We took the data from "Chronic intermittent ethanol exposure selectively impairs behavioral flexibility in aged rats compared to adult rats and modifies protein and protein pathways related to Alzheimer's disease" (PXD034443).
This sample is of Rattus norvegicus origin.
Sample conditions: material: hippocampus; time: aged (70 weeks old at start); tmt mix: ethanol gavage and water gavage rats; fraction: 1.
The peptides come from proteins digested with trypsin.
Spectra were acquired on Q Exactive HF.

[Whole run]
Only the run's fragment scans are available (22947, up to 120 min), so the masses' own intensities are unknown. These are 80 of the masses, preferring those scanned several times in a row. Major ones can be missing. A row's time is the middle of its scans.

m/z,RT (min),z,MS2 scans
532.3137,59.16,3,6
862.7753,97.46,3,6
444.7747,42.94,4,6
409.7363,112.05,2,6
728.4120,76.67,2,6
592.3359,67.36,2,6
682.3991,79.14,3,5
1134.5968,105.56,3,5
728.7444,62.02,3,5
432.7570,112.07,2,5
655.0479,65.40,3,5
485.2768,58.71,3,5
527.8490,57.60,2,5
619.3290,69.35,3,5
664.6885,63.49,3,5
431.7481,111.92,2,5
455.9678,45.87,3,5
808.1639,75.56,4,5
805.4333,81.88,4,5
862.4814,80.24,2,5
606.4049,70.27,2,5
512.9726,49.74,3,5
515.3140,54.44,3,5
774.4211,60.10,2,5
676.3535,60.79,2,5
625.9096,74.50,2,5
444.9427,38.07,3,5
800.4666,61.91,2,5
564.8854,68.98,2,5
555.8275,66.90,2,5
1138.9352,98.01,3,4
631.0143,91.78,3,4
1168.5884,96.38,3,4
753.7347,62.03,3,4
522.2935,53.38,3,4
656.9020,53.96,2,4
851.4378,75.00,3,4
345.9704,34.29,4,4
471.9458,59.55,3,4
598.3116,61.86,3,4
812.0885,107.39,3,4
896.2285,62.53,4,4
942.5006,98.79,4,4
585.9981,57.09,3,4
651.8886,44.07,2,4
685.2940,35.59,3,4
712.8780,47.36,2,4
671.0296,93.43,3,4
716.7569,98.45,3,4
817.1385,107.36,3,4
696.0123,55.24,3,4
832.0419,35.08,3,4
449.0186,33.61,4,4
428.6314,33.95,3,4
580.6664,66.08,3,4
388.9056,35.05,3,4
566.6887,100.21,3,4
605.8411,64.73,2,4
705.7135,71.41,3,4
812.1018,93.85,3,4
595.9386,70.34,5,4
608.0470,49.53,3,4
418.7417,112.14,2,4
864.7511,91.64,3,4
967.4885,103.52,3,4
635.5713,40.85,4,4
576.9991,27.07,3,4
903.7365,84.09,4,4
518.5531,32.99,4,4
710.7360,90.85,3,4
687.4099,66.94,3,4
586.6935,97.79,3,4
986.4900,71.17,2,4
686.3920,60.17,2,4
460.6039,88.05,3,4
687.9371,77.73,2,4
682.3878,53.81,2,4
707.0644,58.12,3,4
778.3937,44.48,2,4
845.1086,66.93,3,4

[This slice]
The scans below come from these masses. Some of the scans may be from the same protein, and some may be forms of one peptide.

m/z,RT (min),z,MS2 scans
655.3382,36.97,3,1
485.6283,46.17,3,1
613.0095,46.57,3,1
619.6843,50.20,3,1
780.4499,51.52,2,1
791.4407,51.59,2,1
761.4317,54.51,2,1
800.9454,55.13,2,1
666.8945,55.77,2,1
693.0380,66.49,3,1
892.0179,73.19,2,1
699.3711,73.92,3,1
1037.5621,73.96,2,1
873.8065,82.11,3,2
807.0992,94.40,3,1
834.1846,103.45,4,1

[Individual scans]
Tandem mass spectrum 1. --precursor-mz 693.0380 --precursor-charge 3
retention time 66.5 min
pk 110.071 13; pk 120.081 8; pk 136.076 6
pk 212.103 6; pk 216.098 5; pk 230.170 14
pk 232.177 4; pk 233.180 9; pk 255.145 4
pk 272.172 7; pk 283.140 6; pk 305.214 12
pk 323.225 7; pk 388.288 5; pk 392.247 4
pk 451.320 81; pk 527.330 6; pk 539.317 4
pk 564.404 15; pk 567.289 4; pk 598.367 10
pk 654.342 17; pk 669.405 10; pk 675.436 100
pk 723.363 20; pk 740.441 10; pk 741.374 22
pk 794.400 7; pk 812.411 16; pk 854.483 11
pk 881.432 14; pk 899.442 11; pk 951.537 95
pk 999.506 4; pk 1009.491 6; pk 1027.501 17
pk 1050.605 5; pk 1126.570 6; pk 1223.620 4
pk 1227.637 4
Best hit: [+304.2071]-SFDSASQVPNAAAAAIPR
Reliability: confident
Other candidates: none
Protein: Cytospin-A (Specc1l, Q2KN99)
Matched peaks:
272.17: y2
527.33: y5
598.37: y6
669.41: y7
740.44: y8
854.48: y9
951.54: y10
1050.61: y11
392.25: b1
539.32: b2
654.34: b3
741.37: b4
812.41: b5
899.44: b6
1027.50: b7
1126.57: b8
1223.62: b9
255.15: y2-NH3
723.36: b4-H2O
794.40: b5-H2O
881.43: b6-H2O
1009.49: b7-H2O
999.51: a7
212.10: int(PN)
216.10: int(SQ)
283.14: int(PNA)
120.08: imm. F
305.21: intact tag

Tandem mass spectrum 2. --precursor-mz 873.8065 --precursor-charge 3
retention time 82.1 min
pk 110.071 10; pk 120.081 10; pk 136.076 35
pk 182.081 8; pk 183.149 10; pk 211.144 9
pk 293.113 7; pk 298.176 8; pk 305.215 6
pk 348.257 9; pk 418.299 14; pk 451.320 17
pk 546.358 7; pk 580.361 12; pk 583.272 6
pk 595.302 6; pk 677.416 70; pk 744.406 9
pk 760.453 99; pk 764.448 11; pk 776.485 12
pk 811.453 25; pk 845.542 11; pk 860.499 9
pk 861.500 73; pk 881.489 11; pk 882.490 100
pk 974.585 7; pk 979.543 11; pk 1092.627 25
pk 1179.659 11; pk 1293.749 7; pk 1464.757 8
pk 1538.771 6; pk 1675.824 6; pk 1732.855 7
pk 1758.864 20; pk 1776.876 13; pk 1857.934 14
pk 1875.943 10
Best hit: [+304.2071]-LYTEAPLSSESYLPSPEK[+304.2071]
Reliability: confident
Other candidates: none
Protein: Inactive phospholipase C-like protein 1 (Plcl1, Q62688)
Matched peaks:
451.32: y1
580.36: y2
677.42: y3
764.45: y4
861.50: y5
974.59: y6
418.30: b1
811.45: b4
882.49: b5
979.54: b6
1092.63: b7
1179.66: b8
1464.76: b11-H2O
183.15: int(PL-CO)
211.14: int(PL)
298.18: int(PLS)
136.08: imm. Y
305.22: intact tag

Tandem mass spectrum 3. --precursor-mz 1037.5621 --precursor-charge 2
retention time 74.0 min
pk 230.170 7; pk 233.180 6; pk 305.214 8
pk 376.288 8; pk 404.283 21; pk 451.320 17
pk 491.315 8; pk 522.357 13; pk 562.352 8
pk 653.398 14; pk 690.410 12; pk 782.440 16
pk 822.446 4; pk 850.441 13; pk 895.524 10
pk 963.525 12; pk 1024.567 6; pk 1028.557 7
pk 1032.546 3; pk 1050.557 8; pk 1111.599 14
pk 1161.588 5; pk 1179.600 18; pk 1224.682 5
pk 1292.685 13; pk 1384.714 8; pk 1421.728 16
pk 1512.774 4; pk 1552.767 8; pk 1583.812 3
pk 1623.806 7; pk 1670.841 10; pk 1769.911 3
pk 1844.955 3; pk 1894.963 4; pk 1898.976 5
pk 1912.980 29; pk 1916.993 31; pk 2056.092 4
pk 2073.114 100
Best hit: [+304.2071]-VSAQC[+57.0215]LSEIEMAK[+304.2071]
Reliability: confident
Other candidates: none
Protein: Flotillin-1 (Flot1, Q9Z1E1)
Matched peaks:
451.32: y1
522.36: y2
653.40: y3
782.44: y4
895.52: y5
1024.57: y6
1111.60: y7
1224.68: y8
1384.71: y9
1512.77: y10
1583.81: y11
1670.84: y12
404.28: b1
491.32: b2
562.35: b3
690.41: b4
850.44: b5
963.53: b6
1050.56: b7
1179.60: b8
1292.69: b9
1421.73: b10
1552.77: b11
1623.81: b12
1032.55: b7-H2O
1161.59: b8-H2O
376.29: a1
822.45: a5
1028.56: precursor-H2O++
305.21: intact tag

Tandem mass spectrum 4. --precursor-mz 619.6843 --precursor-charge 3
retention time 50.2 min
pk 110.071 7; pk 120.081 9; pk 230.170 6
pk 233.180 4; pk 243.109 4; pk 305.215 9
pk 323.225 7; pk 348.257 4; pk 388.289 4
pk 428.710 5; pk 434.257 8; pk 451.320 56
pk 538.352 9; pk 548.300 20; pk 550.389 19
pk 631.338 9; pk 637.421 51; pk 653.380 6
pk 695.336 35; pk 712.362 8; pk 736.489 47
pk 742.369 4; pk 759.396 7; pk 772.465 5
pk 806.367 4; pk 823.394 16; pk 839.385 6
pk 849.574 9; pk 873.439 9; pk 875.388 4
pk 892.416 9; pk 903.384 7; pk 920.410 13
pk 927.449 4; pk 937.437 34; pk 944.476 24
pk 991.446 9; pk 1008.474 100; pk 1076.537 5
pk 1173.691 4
Best hit: [+304.2071]-ENM[+15.9949]QNAIVSVK[+304.2071]
Reliability: confident
Other candidates: none
Protein: Inactive phospholipase C-like protein 1 (Plcl1, Q62688)
Matched peaks:
451.32: y1
550.39: y2
637.42: y3
736.49: y4
849.57: y5
434.26: b1
548.30: b2
695.34: b3
823.39: b4
937.44: b5
1008.47: b6
631.34: b3-CH4SO
759.40: b4-CH4SO
806.37: b4-NH3
873.44: b5-CH4SO
920.41: b5-NH3
944.48: b6-CH4SO
991.45: b6-NH3
243.11: int(QN)
305.22: intact tag

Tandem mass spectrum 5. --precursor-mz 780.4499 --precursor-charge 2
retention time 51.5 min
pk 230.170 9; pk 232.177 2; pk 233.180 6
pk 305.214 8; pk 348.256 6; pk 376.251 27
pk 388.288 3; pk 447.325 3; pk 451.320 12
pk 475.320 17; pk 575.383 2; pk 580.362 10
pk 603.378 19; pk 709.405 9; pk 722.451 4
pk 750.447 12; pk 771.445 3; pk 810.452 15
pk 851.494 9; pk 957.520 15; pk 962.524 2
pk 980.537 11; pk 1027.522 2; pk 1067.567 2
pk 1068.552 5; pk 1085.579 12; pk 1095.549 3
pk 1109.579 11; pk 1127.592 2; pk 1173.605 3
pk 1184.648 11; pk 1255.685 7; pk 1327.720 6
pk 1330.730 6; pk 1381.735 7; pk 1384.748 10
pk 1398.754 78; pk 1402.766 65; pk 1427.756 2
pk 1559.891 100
Best hit: [+304.2071]-AVQFTEEK[+304.2071]
Reliability: confident
Other candidates: none
Protein: Endophilin-B2 (Sh3glb2, Q5PPJ9) (or a close relative)
Matched peaks:
451.32: y1
580.36: y2
709.41: y3
810.45: y4
957.52: y5
1085.58: y6
1184.65: y7
376.25: b1
475.32: b2
603.38: b3
750.45: b4
851.49: b5
980.54: b6
1109.58: b7
1067.57: y6-H2O
1068.55: y6-NH3
962.52: b6-H2O
348.26: a1
447.33: a2
575.38: a3
722.45: a4
771.45: precursor-H2O++
1559.89: precursor
305.21: intact tag

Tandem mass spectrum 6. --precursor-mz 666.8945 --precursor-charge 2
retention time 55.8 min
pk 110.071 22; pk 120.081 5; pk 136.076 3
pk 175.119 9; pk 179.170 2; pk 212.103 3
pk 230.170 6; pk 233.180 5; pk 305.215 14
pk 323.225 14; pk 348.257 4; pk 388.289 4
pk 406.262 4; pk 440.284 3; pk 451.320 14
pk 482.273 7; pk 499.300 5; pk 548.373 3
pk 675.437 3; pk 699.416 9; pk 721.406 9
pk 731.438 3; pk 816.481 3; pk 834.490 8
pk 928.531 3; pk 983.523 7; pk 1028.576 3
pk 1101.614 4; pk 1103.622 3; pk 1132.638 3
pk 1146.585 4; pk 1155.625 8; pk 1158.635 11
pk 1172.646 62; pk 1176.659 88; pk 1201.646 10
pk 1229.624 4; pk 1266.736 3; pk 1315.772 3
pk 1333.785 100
Best hit: [+304.2071]-TVESLPNLR
Reliability: probable
Other candidates: none
Protein: Leucine-rich repeat neuronal protein 1 (Lrrn1, Q32Q07)
Matched peaks:
175.12: y1
499.30: y4
699.42: y6
406.26: b1
721.41: b4
834.49: b5
482.27: y4-NH3
816.48: b5-H2O
305.22: intact tag

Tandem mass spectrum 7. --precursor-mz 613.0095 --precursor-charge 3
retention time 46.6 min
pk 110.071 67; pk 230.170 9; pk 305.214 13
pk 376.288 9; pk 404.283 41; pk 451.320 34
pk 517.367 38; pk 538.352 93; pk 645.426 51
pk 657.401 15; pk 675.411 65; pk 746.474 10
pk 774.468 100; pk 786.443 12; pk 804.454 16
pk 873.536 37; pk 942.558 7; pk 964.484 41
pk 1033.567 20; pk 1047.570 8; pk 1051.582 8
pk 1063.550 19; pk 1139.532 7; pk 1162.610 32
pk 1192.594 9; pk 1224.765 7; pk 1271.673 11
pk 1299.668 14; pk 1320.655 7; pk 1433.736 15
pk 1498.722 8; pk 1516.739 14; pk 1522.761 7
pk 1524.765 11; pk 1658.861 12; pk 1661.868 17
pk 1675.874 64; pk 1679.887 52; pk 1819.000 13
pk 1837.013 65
Best hit: [+304.2071]-VLQEVC[+57.0215]EHSK[+304.2071]
Reliability: confident
Other candidates: none
Protein: Rho family-interacting cell polarization regulator 1 (Ripor1, Q4FZU8)
Matched peaks:
451.32: y1
538.35: y2
675.41: y3
804.45: y4
964.48: y5
1063.55: y6
1192.59: y7
1320.66: y8
1433.74: y9
404.28: b1
517.37: b2
645.43: b3
774.47: b4
873.54: b5
1033.57: b6
1162.61: b7
1299.67: b8
657.40: y3-H2O
786.44: y4-H2O
376.29: a1
746.47: a4
1271.67: a8
1837.01: precursor
110.07: imm. H
305.21: intact tag

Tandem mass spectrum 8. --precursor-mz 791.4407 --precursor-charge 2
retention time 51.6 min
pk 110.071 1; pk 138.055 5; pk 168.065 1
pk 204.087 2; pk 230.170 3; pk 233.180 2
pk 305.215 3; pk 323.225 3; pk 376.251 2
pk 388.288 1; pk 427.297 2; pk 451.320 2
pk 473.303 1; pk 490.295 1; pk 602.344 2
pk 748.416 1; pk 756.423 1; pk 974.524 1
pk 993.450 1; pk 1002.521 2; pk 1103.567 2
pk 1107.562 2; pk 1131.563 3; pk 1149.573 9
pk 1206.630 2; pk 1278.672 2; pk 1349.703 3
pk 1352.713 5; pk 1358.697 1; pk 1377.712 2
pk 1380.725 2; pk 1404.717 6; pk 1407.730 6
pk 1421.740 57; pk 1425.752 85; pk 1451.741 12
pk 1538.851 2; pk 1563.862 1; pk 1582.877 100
Best hit: [+304.2071]-AVQFTEEK[+304.2071] + a sodium ion in place of a proton (+21.982 Da) (site open)
Reliability: possible
Other candidates: none
Protein: Endophilin-B2 (Sh3glb2, Q5PPJ9) (or a close relative), if the peptide is right
Matched peaks:
451.32: y1
1107.56: y6
1206.63: y7
376.25: b1
1002.52: b6
1131.56: b7
974.52: a6
1103.57: a7
305.22: intact tag

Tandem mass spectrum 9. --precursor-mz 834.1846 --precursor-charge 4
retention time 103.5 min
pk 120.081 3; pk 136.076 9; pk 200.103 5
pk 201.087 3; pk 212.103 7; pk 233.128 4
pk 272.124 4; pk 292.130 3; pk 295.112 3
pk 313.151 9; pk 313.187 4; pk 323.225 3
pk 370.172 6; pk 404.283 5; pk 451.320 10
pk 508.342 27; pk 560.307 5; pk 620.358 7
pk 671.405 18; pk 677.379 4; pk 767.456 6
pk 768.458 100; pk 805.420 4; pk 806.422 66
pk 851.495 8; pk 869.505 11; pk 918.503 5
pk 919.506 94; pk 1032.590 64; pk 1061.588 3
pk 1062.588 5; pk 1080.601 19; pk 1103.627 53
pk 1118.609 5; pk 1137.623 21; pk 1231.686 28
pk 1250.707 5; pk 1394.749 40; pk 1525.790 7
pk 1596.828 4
Best hit: [+304.2071]-VTN[+0.9840]GELLAQYMAEAASELGPNTPYGK[+304.2071]
Reliability: confident
Other candidates: none
Protein: Endophilin-B2 (Sh3glb2, Q5PPJ9)
Matched peaks:
451.32: y1
508.34: y2
671.41: y3
768.46: y4
869.51: y5
1080.60: y7
1137.62: y8
1250.71: y9
404.28: b1
620.36: b3
677.38: b4
806.42: b5
919.51: b6
1032.59: b7
1103.63: b8
1231.69: b9
1394.75: b10
1525.79: b11
1596.83: b12
851.50: y5-H2O
1062.59: y7-H2O
560.31: y8-H2O++
200.10: int(AQ)
201.09: int(AE)
212.10: int(PN)
272.12: int(AEA)
292.13: int(QY)
295.11: int(YM)
313.15: int(PNT)
313.19: int(LAQ)
370.17: int(GPNT)
136.08: imm. Y

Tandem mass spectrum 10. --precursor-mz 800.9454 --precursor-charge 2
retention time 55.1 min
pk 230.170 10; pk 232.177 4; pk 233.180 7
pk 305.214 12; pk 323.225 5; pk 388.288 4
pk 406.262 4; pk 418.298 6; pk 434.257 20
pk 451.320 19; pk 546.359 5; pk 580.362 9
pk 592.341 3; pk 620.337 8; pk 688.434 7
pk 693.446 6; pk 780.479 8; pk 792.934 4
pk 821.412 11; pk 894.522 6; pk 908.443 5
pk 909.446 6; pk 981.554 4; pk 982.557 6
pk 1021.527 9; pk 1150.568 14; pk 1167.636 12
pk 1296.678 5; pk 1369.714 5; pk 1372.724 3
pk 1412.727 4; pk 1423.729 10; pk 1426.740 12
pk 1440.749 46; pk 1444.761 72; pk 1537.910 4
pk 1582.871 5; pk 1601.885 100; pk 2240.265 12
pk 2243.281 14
Best hit: [+304.2071]-EWSNSLEK[+304.2071]
Reliability: confident
Other candidates: none
Protein: TNF receptor-associated factor (Traf3, A0A0G2K7X2)
Matched peaks:
451.32: y1
580.36: y2
693.45: y3
780.48: y4
894.52: y5
981.55: y6
1167.64: y7
434.26: b1
620.34: b2
821.41: b4
908.44: b5
1021.53: b6
1150.57: b7
406.26: a1
592.34: a2
305.21: intact tag

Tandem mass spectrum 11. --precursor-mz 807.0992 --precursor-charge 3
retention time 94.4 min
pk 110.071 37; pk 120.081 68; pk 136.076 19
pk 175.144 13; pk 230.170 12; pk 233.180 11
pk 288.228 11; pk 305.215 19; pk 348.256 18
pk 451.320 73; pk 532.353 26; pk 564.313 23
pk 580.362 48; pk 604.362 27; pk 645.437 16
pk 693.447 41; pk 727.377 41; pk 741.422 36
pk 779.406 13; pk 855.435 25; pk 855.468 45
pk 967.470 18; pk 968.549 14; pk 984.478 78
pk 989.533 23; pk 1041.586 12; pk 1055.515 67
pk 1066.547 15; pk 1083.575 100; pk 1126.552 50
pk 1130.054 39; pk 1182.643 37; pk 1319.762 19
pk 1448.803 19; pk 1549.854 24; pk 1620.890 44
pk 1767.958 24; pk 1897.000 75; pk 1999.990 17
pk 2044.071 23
Best hit: [+304.2071]-QMYQEAAQLDMLLEK[+304.2071]
Reliability: confident
Other candidates: none
Protein: Flotillin-1 (Flot1, Q9Z1E1)
Matched peaks:
451.32: y1
580.36: y2
693.45: y3
564.31: b2
727.38: b3
855.44: b4
984.48: b5
1055.52: b6
1126.55: b7
136.08: imm. Y
305.22: intact tag

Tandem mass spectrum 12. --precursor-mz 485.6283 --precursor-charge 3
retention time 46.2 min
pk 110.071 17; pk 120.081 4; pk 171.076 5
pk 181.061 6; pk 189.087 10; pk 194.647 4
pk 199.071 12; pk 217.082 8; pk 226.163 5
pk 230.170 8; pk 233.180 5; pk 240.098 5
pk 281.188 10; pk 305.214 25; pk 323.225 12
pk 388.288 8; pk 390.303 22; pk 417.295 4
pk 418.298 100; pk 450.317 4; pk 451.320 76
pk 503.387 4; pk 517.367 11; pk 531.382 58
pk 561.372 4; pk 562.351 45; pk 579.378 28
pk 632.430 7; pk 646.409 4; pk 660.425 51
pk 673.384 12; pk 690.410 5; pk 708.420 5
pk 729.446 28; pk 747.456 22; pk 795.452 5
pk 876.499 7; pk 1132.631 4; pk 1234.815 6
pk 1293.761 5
Best hit: [+304.2071]-IIESEQK[+304.2071]
Reliability: confident
Other candidates: none
Protein: Cytospin-A (Specc1l, Q2KN99)
Matched peaks:
451.32: y1
226.16: y1++
579.38: y2
708.42: y3
795.45: y4
418.30: b1
531.38: b2
660.43: b3
747.46: b4
876.50: b5
562.35: y2-NH3
690.41: y3-H2O
729.45: b4-H2O
390.30: a1
503.39: a2
632.43: a3
189.09: int(ES-CO)
199.07: int(ES-H2O)
217.08: int(ES)
305.21: intact tag

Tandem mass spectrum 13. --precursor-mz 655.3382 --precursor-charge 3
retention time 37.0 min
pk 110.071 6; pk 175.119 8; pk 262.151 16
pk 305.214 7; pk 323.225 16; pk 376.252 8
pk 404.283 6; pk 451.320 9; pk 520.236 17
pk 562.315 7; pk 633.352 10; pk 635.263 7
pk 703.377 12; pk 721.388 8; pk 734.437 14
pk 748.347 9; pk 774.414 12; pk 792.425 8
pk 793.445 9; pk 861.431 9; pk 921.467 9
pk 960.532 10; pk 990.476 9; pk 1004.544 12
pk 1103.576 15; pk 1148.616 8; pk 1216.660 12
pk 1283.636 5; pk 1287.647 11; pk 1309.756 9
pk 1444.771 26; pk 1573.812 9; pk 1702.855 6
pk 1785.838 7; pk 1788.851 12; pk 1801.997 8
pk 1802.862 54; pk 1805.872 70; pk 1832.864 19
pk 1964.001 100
Best hit: [+304.2071]-RQQGAEELLDEESR
Reliability: confident
Other candidates: none
Protein: Coiled-coil domain-containing protein 93 (Ccdc93, Q5BJT7)
Matched peaks:
175.12: y1
262.15: y2
520.24: y4
635.26: y5
748.35: y6
861.43: y7
990.48: y8
1103.58: b7
1216.66: b8
1444.77: b10
1573.81: b11
1702.86: b12
1964.00: precursor
305.21: intact tag
Probable co-eluting peptide: [+304.2071]-VATGTPEPNGGGGNK[+304.2071] (3+), giving y1 451.32, b5 734.44, y6 793.45, b7 960.53, y8 1004.54

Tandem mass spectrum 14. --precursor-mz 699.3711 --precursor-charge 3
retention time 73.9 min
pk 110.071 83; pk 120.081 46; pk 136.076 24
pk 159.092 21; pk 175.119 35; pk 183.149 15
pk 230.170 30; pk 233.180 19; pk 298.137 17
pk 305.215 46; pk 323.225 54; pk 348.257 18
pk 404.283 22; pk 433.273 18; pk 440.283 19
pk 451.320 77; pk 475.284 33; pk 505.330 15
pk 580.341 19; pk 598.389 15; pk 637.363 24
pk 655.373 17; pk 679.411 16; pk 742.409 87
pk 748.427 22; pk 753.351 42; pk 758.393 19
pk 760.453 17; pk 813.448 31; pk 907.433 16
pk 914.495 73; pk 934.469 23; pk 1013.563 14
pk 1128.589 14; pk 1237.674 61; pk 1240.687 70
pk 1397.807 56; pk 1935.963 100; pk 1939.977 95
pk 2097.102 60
Best hit: [+304.2071]-VSAQC[+57.0215]LSEIEMAK[+304.2071] + a sodium ion in place of a proton (+21.982 Da) (site open)
Reliability: unlikely
Other candidates: [+304.2071]-IGGFTC[+57.0215]LC[+57.0215]MPGFK[+304.2071] (unlikely)
Protein: Flotillin-1 (Flot1, Q9Z1E1), if the peptide is right
Matched peaks (top candidate):
451.32: y1
404.28: b1
505.33: y2-NH3
305.22: intact tag

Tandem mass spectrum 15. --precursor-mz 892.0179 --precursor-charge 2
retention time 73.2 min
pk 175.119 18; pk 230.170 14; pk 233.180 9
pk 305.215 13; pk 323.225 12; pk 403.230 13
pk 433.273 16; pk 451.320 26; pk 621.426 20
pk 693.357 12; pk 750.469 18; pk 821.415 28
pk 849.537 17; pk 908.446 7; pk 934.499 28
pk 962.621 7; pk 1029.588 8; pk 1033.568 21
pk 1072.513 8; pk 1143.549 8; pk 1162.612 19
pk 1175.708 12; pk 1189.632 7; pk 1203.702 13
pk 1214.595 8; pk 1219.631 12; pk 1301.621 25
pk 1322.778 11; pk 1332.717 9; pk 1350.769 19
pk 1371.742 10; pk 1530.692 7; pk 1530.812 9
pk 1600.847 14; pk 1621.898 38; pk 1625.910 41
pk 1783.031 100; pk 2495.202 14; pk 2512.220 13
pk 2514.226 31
Best hit: [+304.2071]-QMEQIVEGIK[+304.2071]
Reliability: confident
Other candidates: none
Protein: Coiled-coil domain-containing protein 93 (Ccdc93, Q5BJT7)
Matched peaks:
451.32: y1
621.43: y3
750.47: y4
849.54: y5
962.62: y6
1350.77: y9
433.27: b1
693.36: b3
821.42: b4
934.50: b5
1033.57: b6
1162.61: b7
1219.63: b8
1332.72: b9
1783.03: precursor
305.22: intact tag

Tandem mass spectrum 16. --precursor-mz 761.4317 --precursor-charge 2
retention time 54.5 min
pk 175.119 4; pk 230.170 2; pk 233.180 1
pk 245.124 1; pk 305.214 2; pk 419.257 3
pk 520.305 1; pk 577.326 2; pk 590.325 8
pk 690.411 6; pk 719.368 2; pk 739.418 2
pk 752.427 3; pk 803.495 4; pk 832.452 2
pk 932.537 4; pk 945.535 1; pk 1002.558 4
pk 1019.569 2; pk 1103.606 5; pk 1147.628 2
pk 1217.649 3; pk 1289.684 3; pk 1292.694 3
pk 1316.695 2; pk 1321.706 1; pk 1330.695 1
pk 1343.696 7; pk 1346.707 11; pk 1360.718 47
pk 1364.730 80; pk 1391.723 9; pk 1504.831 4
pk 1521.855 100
Best hit: [+304.2071]-NTGLLESQLSR
Reliability: confident
Other candidates: none
Protein: TNF receptor-associated factor (Traf3, A0A0G2K7X2)
Matched peaks:
175.12: y1
590.33: y5
719.37: y6
832.45: y7
945.54: y8
1002.56: y9
1103.61: y10
419.26: b1
520.31: b2
577.33: b3
690.41: b4
803.50: b5
932.54: b6
1019.57: b7
1147.63: b8
245.12: y2-NH3
752.43: precursor-H2O++
1521.86: precursor
305.21: intact tag

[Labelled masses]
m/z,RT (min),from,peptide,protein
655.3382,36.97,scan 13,[+304.2071]-RQQGAEELLDEESR,Ccdc93
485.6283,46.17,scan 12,[+304.2071]-IIESEQK[+304.2071],Specc1l
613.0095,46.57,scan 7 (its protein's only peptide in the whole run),[+304.2071]-VLQEVC[+57.0215]EHSK[+304.2071],Ripor1 (rests on one peptide)
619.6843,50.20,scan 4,[+304.2071]-ENM[+15.9949]QNAIVSVK[+304.2071],Plcl1
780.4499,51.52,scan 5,[+304.2071]-AVQFTEEK[+304.2071],Sh3glb2 (or a close relative)
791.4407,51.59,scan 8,[+304.2071]-AVQFTEEK[+304.2071] + a sodium ion in place of a proton (+21.982 Da) (site open) (only a guess),"Sh3glb2 (or a close relative), if the peptide is right"
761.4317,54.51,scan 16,[+304.2071]-NTGLLESQLSR,Traf3
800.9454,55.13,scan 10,[+304.2071]-EWSNSLEK[+304.2071],Traf3
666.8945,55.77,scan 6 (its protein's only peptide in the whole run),[+304.2071]-TVESLPNLR,Lrrn1 (rests on one peptide)
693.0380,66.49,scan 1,[+304.2071]-SFDSASQVPNAAAAAIPR,Specc1l
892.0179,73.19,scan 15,[+304.2071]-QMEQIVEGIK[+304.2071],Ccdc93
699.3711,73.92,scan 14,[+304.2071]-VSAQC[+57.0215]LSEIEMAK[+304.2071] with a sodium ion in place of a proton (+21.982 Da) (unlocalised) (only a guess),"Flot1, if the peptide is right"
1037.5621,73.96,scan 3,[+304.2071]-VSAQC[+57.0215]LSEIEMAK[+304.2071],Flot1
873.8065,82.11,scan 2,[+304.2071]-LYTEAPLSSESYLPSPEK[+304.2071],Plcl1
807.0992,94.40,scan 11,[+304.2071]-QMYQEAAQLDMLLEK[+304.2071],Flot1
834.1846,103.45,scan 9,[+304.2071]-VTN[+0.9840]GELLAQYMAEAASELGPNTPYGK[+304.2071],Sh3glb2

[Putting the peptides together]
- Scans 1 and 12: 2 peptides of Cytospin-A (Specc1l, Q2KN99). These scans cover residues 548-554 and 848-865 of its 1118 residues.
- Scans 2 and 4: 2 peptides of Inactive phospholipase C-like protein 1 (Plcl1, Q62688). These scans cover residues 516-533 and 903-913 of its 1096 residues.
- Scans 3 and 11: 2 peptides of Flotillin-1 (Flot1, Q9Z1E1). These scans cover residues 199-211 and 346-360 of its 428 residues. Scan 14 may belong here too.
- Scans 5 and 9: 2 peptides of Endophilin-B2 (Sh3glb2, Q5PPJ9). These scans cover residues 19-26 and 88-113 of its 404 residues. 1 of the peptides could also come from a close relative. Scan 8 may belong here too.
- Scans 10 and 16: 2 peptides of TNF receptor-associated factor (Traf3, A0A0G2K7X2). These scans cover residues 307-314 and 419-429 of its 610 residues.
- Scans 13 and 15: 2 peptides of Coiled-coil domain-containing protein 93 (Ccdc93, Q5BJT7). These scans cover residues 184-197 and 560-569 of its 629 residues.